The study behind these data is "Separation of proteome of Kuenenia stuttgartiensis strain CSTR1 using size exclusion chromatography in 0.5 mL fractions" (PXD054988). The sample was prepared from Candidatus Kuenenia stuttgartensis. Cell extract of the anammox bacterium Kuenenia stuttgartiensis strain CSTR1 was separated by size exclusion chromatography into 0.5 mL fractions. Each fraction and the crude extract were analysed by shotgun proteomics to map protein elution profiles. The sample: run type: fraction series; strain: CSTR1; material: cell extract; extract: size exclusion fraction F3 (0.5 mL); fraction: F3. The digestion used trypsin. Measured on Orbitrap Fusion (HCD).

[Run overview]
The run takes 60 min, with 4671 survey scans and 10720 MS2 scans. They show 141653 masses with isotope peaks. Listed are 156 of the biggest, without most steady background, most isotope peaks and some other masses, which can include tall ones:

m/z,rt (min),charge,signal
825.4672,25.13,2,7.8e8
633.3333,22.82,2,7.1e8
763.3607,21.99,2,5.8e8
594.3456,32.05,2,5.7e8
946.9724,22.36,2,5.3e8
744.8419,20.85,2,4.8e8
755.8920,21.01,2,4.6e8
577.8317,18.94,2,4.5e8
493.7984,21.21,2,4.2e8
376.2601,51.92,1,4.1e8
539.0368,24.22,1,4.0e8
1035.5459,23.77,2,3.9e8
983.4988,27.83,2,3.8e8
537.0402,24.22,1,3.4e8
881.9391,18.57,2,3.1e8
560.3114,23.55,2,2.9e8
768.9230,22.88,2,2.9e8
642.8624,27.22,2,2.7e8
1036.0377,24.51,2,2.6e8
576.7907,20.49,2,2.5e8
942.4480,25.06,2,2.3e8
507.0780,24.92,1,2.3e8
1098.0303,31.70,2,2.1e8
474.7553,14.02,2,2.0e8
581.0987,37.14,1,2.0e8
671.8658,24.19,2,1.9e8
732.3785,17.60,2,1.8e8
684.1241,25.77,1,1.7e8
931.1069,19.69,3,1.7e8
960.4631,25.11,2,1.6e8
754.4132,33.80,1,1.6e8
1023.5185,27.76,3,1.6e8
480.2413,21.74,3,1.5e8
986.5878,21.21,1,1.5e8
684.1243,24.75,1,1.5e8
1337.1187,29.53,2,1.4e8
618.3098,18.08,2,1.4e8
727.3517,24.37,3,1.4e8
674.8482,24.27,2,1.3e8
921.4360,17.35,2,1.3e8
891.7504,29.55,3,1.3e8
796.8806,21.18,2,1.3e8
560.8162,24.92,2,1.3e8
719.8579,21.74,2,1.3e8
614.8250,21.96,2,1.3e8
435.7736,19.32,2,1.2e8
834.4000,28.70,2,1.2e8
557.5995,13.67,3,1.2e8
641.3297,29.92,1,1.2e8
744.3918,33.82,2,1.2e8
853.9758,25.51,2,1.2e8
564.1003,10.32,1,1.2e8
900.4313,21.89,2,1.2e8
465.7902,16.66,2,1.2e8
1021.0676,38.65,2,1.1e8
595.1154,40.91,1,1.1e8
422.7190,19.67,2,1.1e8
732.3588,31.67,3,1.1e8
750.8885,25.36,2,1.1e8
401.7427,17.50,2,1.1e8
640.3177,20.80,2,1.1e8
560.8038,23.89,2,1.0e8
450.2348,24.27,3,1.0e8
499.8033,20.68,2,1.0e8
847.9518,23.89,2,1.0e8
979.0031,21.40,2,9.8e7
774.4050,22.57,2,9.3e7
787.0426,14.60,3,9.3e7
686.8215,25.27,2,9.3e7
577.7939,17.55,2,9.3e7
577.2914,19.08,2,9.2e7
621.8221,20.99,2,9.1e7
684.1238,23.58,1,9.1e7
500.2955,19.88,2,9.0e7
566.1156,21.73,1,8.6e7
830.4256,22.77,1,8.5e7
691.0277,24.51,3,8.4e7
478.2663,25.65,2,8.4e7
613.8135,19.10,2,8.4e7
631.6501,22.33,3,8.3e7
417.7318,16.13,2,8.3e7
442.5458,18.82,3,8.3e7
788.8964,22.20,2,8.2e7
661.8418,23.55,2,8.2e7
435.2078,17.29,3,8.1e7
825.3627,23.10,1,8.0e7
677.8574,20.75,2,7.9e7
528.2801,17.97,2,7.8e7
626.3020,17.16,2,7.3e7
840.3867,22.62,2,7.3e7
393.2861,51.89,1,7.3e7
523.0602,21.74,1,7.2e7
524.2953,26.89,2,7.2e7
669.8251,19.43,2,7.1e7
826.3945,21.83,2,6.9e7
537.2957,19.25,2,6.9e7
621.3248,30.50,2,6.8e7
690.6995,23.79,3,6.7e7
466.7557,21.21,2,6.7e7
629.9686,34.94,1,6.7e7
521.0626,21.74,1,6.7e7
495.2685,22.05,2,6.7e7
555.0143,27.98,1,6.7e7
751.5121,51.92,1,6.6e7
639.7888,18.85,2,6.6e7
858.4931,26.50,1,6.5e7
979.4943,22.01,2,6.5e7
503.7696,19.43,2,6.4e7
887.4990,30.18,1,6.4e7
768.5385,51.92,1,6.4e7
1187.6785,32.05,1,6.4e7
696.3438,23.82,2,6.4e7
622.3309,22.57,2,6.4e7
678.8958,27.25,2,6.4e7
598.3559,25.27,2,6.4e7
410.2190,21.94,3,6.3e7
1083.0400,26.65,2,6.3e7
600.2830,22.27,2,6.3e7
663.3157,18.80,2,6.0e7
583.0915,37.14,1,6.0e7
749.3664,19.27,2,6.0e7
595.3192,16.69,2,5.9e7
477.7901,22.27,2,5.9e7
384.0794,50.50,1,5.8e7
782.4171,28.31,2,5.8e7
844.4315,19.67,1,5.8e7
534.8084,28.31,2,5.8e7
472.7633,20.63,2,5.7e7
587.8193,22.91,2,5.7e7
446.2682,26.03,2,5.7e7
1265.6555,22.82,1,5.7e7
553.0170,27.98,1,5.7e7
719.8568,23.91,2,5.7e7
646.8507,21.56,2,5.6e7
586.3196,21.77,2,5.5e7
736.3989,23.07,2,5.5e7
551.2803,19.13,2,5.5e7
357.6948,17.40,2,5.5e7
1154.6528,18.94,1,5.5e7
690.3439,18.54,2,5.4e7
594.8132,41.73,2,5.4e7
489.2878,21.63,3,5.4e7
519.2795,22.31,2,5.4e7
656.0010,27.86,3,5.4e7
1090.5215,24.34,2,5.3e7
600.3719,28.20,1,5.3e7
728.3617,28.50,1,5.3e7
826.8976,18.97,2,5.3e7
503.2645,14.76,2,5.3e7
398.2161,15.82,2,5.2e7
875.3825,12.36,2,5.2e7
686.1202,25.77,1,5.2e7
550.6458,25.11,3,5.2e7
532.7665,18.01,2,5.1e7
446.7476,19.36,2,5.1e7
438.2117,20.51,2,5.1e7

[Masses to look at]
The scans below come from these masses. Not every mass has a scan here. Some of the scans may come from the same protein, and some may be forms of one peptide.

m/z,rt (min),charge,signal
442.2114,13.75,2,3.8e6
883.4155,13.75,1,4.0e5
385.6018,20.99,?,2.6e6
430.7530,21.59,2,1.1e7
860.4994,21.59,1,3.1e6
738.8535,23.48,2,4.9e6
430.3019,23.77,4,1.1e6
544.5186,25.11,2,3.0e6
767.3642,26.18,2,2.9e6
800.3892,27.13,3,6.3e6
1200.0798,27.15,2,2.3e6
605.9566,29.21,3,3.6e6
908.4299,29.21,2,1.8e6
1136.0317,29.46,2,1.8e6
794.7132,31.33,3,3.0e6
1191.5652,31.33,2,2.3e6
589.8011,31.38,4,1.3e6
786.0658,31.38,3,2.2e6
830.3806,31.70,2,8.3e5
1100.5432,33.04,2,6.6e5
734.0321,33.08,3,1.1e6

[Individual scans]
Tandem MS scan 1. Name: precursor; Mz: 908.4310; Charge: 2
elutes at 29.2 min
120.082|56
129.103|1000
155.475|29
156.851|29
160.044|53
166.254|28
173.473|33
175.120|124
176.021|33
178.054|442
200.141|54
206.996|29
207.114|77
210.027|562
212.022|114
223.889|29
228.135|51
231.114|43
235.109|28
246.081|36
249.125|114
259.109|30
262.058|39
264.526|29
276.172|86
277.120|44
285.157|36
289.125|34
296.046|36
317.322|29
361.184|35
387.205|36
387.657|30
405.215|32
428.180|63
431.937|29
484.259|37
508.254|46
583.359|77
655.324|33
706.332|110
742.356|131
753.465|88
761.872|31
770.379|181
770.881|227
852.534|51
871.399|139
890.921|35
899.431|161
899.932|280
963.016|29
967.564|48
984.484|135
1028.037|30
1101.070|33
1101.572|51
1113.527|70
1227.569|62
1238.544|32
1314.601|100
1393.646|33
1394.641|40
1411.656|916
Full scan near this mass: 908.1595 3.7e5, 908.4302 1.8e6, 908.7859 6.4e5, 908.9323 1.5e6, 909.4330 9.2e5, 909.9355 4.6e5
Hits:
* EFKPSNEIESFFADR | confident
Peak identities: y12 (1411.656) | p-H2O^2+ M+1 (899.932) | y13^2+ M+1 (770.881) | y13^2+ (770.379) | p-H2O^2+ (899.431) | y7 (871.399) | y8 (984.484) | y6 (742.356) | y1 (175.120) | a2 (249.125) | y12^2+ (706.332) | y11 (1314.601) | internal FK (276.172) | internal SF-CO (207.114) | y9 (1113.527) | internal PSNE (428.180) | y10 (1227.569) | imm(F) (120.082) | y4 (508.254) | b2 (277.120) | y12-NH3 (1394.641) | b4-H2O (484.259) | b3-H2O (387.205) | y3 (361.184) | y5 (655.324) | y12-H2O (1393.646) | b3 (405.215) | y13-NH3^2+ (761.872) | b2-H2O (259.109) | internal SF (235.109)

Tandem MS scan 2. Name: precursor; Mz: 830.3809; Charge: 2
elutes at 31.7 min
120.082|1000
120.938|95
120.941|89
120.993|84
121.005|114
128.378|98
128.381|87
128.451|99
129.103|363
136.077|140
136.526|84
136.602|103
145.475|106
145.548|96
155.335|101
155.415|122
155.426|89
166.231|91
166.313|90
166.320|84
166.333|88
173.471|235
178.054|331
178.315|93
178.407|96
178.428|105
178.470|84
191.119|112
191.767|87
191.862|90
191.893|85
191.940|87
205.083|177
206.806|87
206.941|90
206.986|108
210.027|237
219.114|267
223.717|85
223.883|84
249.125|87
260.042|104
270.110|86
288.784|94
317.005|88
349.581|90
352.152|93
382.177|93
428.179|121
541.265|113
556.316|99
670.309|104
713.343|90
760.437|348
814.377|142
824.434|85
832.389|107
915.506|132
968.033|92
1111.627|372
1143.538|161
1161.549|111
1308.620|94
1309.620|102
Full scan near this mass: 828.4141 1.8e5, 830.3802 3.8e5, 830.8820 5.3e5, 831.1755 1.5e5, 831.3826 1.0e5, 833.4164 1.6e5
Hits:
* EFKPSNEIESFFAD | leaning
Peak identities: imm(F) (120.082) | y2 (205.083) | b10-H2O (1143.538) | b7-H2O (814.377) | internal PSNE (428.179) | internal PSNEI (541.265) | b10 (1161.549) | b7 (832.389) | internal PSNEIE (670.309) | b11 M+1 (1309.620) | b11 (1308.620) | y3 (352.152) | internal SFF (382.177) | a2 (249.125)

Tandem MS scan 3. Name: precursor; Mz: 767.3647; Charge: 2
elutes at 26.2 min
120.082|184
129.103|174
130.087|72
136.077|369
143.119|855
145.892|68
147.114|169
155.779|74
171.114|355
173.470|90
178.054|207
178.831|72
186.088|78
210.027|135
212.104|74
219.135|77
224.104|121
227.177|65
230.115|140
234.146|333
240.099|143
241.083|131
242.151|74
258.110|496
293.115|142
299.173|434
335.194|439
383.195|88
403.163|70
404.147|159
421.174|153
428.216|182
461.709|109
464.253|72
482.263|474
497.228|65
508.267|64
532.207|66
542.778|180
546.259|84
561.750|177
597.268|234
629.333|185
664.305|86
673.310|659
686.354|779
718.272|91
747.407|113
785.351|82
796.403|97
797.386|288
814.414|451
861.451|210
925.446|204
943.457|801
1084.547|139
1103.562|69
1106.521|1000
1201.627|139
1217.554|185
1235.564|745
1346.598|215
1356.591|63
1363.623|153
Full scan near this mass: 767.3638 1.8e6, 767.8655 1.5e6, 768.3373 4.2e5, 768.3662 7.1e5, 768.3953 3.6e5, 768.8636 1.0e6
Hits:
* GIQEYEQGFFTSK | confident
Peak identities: y9 (1106.521) | a2 (143.119) | y8 (943.457) | y6 (686.354) | y10 (1235.564) | y11-H2O^2+ (673.310) | internal QE (258.110) | y4 (482.263) | y7 (814.414) | y3 (335.194) | b3 (299.173) | imm(Y) (136.077) | b2 (171.114) | y2 (234.146) | y7-NH3 (797.386) | y11-NH3 (1346.598) | y8-H2O (925.446) | y5 (629.333) | y10-H2O (1217.554) | imm(F) (120.082) | b4 (428.216) | y1-H2O (129.103) | y1 (147.114) | internal QEY (421.174) | y11 (1363.623) | internal QE-H2O (240.099) | internal EY (293.115) | internal QE-CO (230.115) | y7-H2O (796.403) | internal QG (186.088) | internal IQ (242.151) | y1-NH3 (130.087) | y4-H2O (464.253) | internal QEY-H2O (403.163)

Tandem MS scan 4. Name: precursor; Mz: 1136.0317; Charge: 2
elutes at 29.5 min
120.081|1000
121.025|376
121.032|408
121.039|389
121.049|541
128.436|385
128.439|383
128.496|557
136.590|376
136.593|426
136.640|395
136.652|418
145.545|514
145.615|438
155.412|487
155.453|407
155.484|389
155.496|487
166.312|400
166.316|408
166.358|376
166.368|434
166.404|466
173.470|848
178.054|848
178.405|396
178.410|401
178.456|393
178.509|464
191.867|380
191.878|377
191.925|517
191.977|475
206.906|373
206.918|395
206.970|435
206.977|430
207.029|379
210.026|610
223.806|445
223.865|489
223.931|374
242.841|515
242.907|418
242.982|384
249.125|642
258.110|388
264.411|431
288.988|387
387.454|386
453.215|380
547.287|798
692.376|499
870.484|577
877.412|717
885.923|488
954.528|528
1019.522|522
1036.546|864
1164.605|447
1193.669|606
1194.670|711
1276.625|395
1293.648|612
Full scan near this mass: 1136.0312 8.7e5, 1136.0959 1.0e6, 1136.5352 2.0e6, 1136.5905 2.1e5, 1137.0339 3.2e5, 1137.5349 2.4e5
Hits:
* QIIEHASSGIQEYEQGFFTS | leaning
Peak identities: imm(F) (120.081) | b10 (1036.546) | b16-NH3^2+ (877.412) | b12 (1293.648) | b10-NH3 (1019.522) | b6 (692.376) | b16^2+ (885.923) | b11 (1164.605) | b12-NH3 (1276.625)

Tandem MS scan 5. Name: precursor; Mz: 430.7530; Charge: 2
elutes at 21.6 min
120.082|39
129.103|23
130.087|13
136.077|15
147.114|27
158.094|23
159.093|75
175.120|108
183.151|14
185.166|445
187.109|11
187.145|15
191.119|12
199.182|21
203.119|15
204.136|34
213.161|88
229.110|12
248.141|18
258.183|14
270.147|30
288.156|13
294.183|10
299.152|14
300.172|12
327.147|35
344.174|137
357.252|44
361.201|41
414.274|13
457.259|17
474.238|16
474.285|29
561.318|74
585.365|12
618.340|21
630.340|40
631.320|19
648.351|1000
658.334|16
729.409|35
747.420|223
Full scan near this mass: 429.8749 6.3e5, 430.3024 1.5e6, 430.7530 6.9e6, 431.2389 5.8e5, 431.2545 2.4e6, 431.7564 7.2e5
Hits:
* IVSSIWR | confident
Peak identities: y5 (648.351) | a2 (185.166) | y6 (747.420) | y2-NH3 (344.174) | y1 (175.120) | b2 (213.161) | imm(W) (159.093) | y4 (561.318) | y2 (361.201) | y5-H2O (630.340) | y6-H2O (729.409) | internal SSI-H2O (270.147) | y3 (474.285) | y1-NH3 (158.094) | y5-NH3 (631.320) | y3-NH3 (457.259) | internal SSIW (474.238) | internal SSI (288.156) | internal IW (300.172) | internal VS (187.109)

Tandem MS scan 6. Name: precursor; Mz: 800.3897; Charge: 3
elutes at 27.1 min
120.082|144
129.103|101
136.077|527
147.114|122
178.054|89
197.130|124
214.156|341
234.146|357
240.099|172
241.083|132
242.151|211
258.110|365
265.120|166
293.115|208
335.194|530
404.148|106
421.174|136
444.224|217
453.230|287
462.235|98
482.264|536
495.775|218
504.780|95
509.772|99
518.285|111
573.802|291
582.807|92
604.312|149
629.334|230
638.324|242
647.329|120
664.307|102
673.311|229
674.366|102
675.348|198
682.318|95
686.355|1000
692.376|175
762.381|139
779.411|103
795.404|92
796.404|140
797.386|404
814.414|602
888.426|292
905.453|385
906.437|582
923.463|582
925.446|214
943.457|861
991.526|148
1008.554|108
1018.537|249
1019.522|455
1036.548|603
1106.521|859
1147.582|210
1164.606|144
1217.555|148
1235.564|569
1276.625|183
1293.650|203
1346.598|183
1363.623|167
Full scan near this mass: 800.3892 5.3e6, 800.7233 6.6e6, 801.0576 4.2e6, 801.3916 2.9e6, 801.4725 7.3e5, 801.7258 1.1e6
Relative to scan 3, the neutral mass is about 865.43 Da heavier. Recurring here: that scan's y4, y5, y6, y7, y8, y9, y10 and y11. Shifted by that mass: that scan's b2 to 1036.548 (b10 here), b3 to 1164.606 (b11 here), b4 to 1293.650 (b12 here).
Hits:
* QIIEHASSGIQEYEQGFFTSK | confident
Peak identities: y6 (686.355) | y8 (943.457) | y9 (1106.521) | b10 (1036.548) | y7 (814.414) | b9-NH3 (906.437) | b9 (923.463) | y10 (1235.564) | y4 (482.264) | y3 (335.194) | imm(Y) (136.077) | b10-NH3 (1019.522) | y7-NH3 (797.386) | b9-H2O (905.453) | internal QE (258.110) | y2 (234.146) | a2 (214.156) | b11-H2O^2+ (573.802) | b9-H2O^2+ (453.230) | b10-H2O (1018.537) | b12-H2O^2+ (638.324) | y5 (629.334) | y11-H2O^2+ (673.311) | y8-H2O (925.446) | b2 (242.151) | b11-NH3 (1147.582) | internal EY (293.115) | b12 (1293.650) | b6-NH3 (675.348) | b12-NH3 (1276.625) | y11-NH3 (1346.598) | b6 (692.376) | internal QE-H2O (240.099) | y11 (1363.623) | internal EY-CO (265.120) | b5-NH3 (604.312) | y10-H2O (1217.555) | imm(F) (120.082) | b11 (1164.606) | y7-H2O (796.404) | b7-NH3 (762.381) | internal QEY (421.174) | y1 (147.114) | b12^2+ (647.329) | a10 (1008.554) | b7 (779.411) | b6-H2O (674.366) | y1-H2O (129.103) | b10-H2O^2+ (509.772) | b9^2+ (462.235) | y11^2+ (682.318) | b11^2+ (582.807)

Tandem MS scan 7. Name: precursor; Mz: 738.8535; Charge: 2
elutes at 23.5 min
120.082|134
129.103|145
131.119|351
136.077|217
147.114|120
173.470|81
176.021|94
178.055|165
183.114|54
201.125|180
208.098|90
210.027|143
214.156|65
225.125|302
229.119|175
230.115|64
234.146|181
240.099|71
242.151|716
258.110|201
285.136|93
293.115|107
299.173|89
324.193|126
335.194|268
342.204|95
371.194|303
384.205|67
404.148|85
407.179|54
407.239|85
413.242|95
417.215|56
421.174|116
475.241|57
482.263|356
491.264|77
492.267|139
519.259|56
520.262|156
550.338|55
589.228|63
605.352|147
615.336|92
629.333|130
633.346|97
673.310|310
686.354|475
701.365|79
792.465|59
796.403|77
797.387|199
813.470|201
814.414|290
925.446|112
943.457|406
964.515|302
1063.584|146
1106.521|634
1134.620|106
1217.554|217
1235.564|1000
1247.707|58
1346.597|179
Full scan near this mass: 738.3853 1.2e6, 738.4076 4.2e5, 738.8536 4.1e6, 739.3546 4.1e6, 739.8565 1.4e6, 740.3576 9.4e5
Against scan 3, this peptide measures about 57.02 Da lighter. Recurring here: that scan's y3, y4, y5, y6, y7, y8, y9 and y10. Moved by the same mass: scan 3's b3 to 242.151 (b2 here), b4 to 371.194 (b3 here).
Hits:
* IQEYEQGFFTSK | confident
Peak identities: y10 (1235.564) | b2 (242.151) | y9 (1106.521) | y6 (686.354) | y8 (943.457) | y4 (482.263) | y11-H2O^2+ (673.310) | b3 (371.194) | b2-NH3 (225.125) | y7 (814.414) | y3 (335.194) | imm(Y) (136.077) | y10-H2O (1217.554) | internal QE (258.110) | y7-NH3 (797.387) | y2 (234.146) | y11-NH3 (1346.597) | y1-H2O (129.103) | imm(F) (120.082) | y5 (629.333) | y1 (147.114) | internal QEY (421.174) | y8-H2O (925.446) | internal EY (293.115) | y7-H2O (796.403) | internal QE-H2O (240.099) | a2 (214.156) | internal QE-CO (230.115)

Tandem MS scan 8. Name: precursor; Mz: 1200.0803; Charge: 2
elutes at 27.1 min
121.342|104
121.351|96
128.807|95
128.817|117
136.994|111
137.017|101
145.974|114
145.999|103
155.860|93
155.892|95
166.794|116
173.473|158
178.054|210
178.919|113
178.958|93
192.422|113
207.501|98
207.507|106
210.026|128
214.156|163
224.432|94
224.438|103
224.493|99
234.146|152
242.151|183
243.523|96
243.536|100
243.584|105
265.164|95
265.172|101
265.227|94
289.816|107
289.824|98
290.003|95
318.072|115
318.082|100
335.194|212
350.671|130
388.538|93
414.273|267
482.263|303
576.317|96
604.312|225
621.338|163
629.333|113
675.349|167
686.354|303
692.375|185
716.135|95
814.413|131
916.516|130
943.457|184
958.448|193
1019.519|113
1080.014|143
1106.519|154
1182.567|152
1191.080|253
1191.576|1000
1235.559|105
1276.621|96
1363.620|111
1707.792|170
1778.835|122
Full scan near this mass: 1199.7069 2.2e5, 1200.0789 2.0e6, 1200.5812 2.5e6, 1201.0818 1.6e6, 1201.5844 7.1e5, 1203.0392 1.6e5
The same neutral mass as scan 6, in a different charge state and at about the same time. Recurring here: that scan's y4, y5, y6, y7, y8, y9, y10 and y11.
Hits:
* QIIEHASSGIQEYEQGFFTSK | confident
Peak identities: p-NH3^2+ (1191.576) | y4 (482.263) | y6 (686.354) | p-H2O^2+ (1191.080) | b5-NH3 (604.312) | y3 (335.194) | y17^2+ (958.448) | b6 (692.375) | y8 (943.457) | b2 (242.151) | y15 (1707.792) | b6-NH3 (675.349) | a2 (214.156) | b5 (621.338) | y9 (1106.519) | y2 (234.146) | y7 (814.413) | y16 (1778.835) | y5 (629.333) | b10-NH3 (1019.519) | y11 (1363.620) | y10 (1235.559) | b12-NH3 (1276.621)

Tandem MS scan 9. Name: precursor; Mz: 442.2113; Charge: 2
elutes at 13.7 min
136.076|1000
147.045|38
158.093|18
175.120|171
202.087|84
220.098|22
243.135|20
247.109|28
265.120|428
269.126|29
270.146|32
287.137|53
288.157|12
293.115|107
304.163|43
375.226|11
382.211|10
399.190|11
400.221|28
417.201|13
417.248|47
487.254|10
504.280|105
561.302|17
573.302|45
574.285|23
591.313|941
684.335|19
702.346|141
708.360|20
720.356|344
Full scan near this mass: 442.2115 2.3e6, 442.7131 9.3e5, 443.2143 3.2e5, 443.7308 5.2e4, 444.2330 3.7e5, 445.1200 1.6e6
Hits:
* YESSLER | confident
Peak identities: imm(Y) (136.076) | y5 (591.313) | a2 (265.120) | y6 (720.356) | y1 (175.120) | y6-H2O (702.346) | b2 (293.115) | y4 (504.280) | y2-NH3 (287.137) | y3 (417.248) | y5-H2O (573.302) | y2 (304.163) | internal SSL-H2O (270.146) | y3-NH3 (400.221) | y5-NH3 (574.285) | internal LE (243.135) | y1-NH3 (158.093) | internal ESSL (417.201) | internal SSL (288.157) | y4-NH3 (487.254)

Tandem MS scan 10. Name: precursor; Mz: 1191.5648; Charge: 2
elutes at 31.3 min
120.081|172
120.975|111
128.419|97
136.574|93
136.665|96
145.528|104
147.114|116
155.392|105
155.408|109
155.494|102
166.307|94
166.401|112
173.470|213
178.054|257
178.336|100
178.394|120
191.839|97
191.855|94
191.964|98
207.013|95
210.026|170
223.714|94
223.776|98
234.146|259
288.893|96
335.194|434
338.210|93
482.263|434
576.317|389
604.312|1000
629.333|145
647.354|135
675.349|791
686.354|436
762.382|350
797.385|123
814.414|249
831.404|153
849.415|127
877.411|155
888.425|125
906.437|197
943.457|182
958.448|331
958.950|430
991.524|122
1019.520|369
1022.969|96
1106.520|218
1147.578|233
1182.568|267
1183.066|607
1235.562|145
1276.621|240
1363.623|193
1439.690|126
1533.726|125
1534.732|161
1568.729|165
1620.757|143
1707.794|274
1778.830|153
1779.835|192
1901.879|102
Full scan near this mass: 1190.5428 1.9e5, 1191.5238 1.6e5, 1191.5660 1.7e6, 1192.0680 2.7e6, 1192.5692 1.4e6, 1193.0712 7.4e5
Against scan 8, this peptide measures about 17.03 Da lighter. Recurring here: scan 8's y7, y8, y9, y10, y11, y15, y16 and y17^2+. Moved by the same mass: scan 8's b5 to 604.312, b6 to 675.349.
Hits:
* (-17.03)-QIIEHASSGIQEYEQGFFTSK | confident
Peak identities: b5 (604.312) | b6 (675.349) | p-NH3^2+ (1183.066) | y6 (686.354) | y3 (335.194) | y4 (482.263) | y17^2+ M+1 (958.950) | a5 (576.317) | b10 (1019.520) | b7 (762.382) | y17^2+ (958.448) | y15 (1707.794) | p-H2O^2+ (1182.568) | y2 (234.146) | y7 (814.414) | b12 (1276.621) | b11 (1147.578) | y9 (1106.520) | b9 (906.437) | y11 (1363.623) | y16 M+1 (1779.835) | y8 (943.457) | imm(F) (120.081) | b14 (1568.729) | y13 M+1 (1534.732) | b16^2+ (877.411) | b8-H2O (831.404) | y16 (1778.830) | y10 (1235.562) | y5 (629.333) | y14 (1620.757) | a6 (647.354) | b8 (849.415) | b13 (1439.690) | y13 (1533.726) | b9-H2O (888.425) | y7-NH3 (797.385) | a10 (991.524) | y1 (147.114) | y18^2+ (1022.969) | b3 (338.210)

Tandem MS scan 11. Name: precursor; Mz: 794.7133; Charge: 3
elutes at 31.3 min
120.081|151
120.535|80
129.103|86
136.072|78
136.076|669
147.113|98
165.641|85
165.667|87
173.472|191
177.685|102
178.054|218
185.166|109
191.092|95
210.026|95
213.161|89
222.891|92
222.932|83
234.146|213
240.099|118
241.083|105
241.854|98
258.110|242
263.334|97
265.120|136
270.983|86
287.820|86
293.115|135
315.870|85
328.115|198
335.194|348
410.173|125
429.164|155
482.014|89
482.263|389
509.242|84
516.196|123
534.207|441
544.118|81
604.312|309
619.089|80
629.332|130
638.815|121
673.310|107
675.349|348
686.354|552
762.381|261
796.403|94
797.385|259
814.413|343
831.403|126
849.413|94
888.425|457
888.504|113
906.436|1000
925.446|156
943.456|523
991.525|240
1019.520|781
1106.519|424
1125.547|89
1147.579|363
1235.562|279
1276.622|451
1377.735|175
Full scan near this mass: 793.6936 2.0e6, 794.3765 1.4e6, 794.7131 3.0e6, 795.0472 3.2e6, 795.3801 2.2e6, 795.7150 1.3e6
The same neutral mass as scan 10, at another charge and at about the same time. Recurring here: that scan's y3, y4, y5, y6, y7, y8, y9 and y10.
Hits:
* (-17.03)-QIIEHASSGIQEYEQGFFTSK | confident
Peak identities: b9 (906.436) | b10 (1019.520) | imm(Y) (136.076) | y6 (686.354) | y8 (943.456) | b9-H2O (888.425) | b12 (1276.622) | y9 (1106.519) | y4 (482.263) | b11 (1147.579) | y3 (335.194) | b6 (675.349) | y7 (814.413) | b5 (604.312) | y10 (1235.562) | b7 (762.381) | y7-NH3 (797.385) | internal QE (258.110) | a10 (991.525) | y2 (234.146) | y8-H2O (925.446) | imm(F) (120.081) | internal EY-CO (265.120) | internal EY (293.115) | y5 (629.332) | b8-H2O (831.403) | b12^2+ (638.815) | internal QE-H2O (240.099) | y11-H2O^2+ (673.310) | y1 (147.113) | y7-H2O (796.403) | b8 (849.413) | y1-H2O (129.103)

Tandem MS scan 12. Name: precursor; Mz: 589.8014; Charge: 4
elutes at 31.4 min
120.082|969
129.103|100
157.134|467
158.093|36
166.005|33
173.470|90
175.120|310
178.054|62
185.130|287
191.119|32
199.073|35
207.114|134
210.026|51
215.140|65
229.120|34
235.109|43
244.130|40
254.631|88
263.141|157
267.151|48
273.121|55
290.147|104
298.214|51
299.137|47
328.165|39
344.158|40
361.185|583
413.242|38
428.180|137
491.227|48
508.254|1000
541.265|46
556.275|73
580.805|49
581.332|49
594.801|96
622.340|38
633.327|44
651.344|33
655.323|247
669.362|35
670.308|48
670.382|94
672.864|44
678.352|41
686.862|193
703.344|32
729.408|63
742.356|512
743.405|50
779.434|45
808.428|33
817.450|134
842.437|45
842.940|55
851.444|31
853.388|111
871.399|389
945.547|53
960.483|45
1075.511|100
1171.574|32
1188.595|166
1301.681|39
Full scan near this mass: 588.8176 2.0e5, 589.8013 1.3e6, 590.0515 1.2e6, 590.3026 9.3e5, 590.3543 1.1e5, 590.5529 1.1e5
Relative to scan 1, the neutral mass is about 540.33 Da heavier. The peaks in common include that scan's y1, y3, y4, y5, y6 and y7. Shifted by that mass: that scan's b2 to 817.450 (b7 here), b3 to 945.547 (b8 here).
Hits:
* AIIDKEFKPSNEIESFFADR | confident
Peak identities: y4 (508.254) | imm(F) (120.082) | y3 (361.185) | y6 (742.356) | a2 (157.134) | y7 (871.399) | y1 (175.120) | b2 (185.130) | y5 (655.323) | b12^2+ (686.862) | internal PSNE (428.180) | b7 (817.450) | internal SF-CO (207.114) | y7-H2O (853.388) | y2 (290.147) | b6 (670.382) | y4^2+ (254.631) | b15-H2O^2+ M+1 (842.940) | y2-NH3 (273.121) | b8 (945.547) | b3 (298.214) | b13^2+ (743.405) | y4-NH3 (491.227) | internal PSNEIE (670.308) | internal PSN (299.137) | internal PSNEI (541.265) | b15-H2O^2+ (842.437) | internal SF (235.109) | b12-NH3^2+ (678.352) | y3-NH3 (344.158) | internal DK (244.130) | y5^2+ (328.165) | b11^2+ (622.340) | b4 (413.242) | y1-NH3 (158.093) | internal ID (229.120) | b15^2+ (851.444)

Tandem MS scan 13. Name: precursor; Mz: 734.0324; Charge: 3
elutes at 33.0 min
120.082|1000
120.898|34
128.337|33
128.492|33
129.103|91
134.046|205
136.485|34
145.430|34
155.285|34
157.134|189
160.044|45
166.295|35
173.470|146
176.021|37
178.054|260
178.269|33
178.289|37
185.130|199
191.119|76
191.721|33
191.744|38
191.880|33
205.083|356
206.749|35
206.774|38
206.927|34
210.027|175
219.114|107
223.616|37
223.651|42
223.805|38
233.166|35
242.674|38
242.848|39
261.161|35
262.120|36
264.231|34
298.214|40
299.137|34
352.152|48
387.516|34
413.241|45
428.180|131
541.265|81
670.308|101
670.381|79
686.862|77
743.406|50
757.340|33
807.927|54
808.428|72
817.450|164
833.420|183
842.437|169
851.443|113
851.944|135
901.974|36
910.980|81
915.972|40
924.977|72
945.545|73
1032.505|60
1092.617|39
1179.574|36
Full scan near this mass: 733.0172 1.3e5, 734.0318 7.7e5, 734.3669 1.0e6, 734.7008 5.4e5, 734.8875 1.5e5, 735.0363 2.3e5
Against scan 12, the neutral mass is about 156.10 Da lighter. Recurring here: that scan's b3, b4, b6, b7, b8, b12^2+, b13^2+ and b15^2+. Moved by the same mass: scan 12's y2 to 134.046 (y1 here), y3 to 205.083 (y2 here), y4 to 352.152 (y3 here).
Hits:
* AIIDKEFKPSNEIESFFAD | confident
Peak identities: imm(F) (120.082) | y2 (205.083) | y1 (134.046) | b2 (185.130) | a2 (157.134) | b15-H2O^2+ (842.437) | b7 (817.450) | b15^2+ M+1 (851.944) | internal PSNE (428.180) | b15^2+ (851.443) | internal FA (219.114) | internal PSNEIE (670.308) | internal PSNEI (541.265) | b6 (670.381) | b12^2+ (686.862) | internal FA-CO (191.119) | b8 (945.545) | b14^2+ M+1 (808.428) | b16^2+ (924.977) | b14^2+ (807.927) | b13^2+ (743.406) | y3 (352.152) | b4 (413.241) | b3 (298.214) | b16-H2O^2+ (915.972) | internal PSN (299.137)

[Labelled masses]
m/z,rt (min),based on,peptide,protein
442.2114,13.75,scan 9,YESSLER,Uncharacterized protein (A0A2C9CJT6)
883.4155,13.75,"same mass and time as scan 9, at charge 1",YESSLER,Uncharacterized protein (A0A2C9CJT6)
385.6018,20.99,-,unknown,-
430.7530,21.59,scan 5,IVSSIWR,Uncharacterized protein (A0A2C9CJT6)
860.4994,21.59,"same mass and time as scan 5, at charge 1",IVSSIWR,Uncharacterized protein (A0A2C9CJT6)
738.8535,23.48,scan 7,IQEYEQGFFTSK,Uncharacterized protein (A0A2C9CJT6)
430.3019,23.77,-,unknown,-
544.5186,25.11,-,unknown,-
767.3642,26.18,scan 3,GIQEYEQGFFTSK,Uncharacterized protein (A0A2C9CJT6)
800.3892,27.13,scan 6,QIIEHASSGIQEYEQGFFTSK,Uncharacterized protein (A0A2C9CJT6)
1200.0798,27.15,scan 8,QIIEHASSGIQEYEQGFFTSK,Uncharacterized protein (A0A2C9CJT6)
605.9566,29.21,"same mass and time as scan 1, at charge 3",EFKPSNEIESFFADR,Uncharacterized protein (A0A2C9CJT6)
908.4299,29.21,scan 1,EFKPSNEIESFFADR,Uncharacterized protein (A0A2C9CJT6)
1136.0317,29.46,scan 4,QIIEHASSGIQEYEQGFFTS (uncertain),"Uncharacterized protein (A0A2C9CJT6), if the peptide is right"
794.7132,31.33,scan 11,(-17.03)-QIIEHASSGIQEYEQGFFTSK,Uncharacterized protein (A0A2C9CJT6)
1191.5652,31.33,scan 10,(-17.03)-QIIEHASSGIQEYEQGFFTSK,Uncharacterized protein (A0A2C9CJT6)
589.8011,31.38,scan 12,AIIDKEFKPSNEIESFFADR,Uncharacterized protein (A0A2C9CJT6)
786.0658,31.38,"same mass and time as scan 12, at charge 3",AIIDKEFKPSNEIESFFADR,Uncharacterized protein (A0A2C9CJT6)
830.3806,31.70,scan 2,EFKPSNEIESFFAD (uncertain),"Uncharacterized protein (A0A2C9CJT6), if the peptide is right"
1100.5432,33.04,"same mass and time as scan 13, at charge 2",AIIDKEFKPSNEIESFFAD,Uncharacterized protein (A0A2C9CJT6)
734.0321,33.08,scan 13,AIIDKEFKPSNEIESFFAD,Uncharacterized protein (A0A2C9CJT6)

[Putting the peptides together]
- Scans 1, 3, 5, 6, 7, 8, 9, 10, 11, 12 and 13: 8 peptides of Uncharacterized protein (KSMBR1_3706, A0A2C9CJT6, Kuenenia stuttgartiensis). These scans cover residues 81-107, 117-137 and 165-171 of its 199 residues. Scans 2 and 4 may belong here too.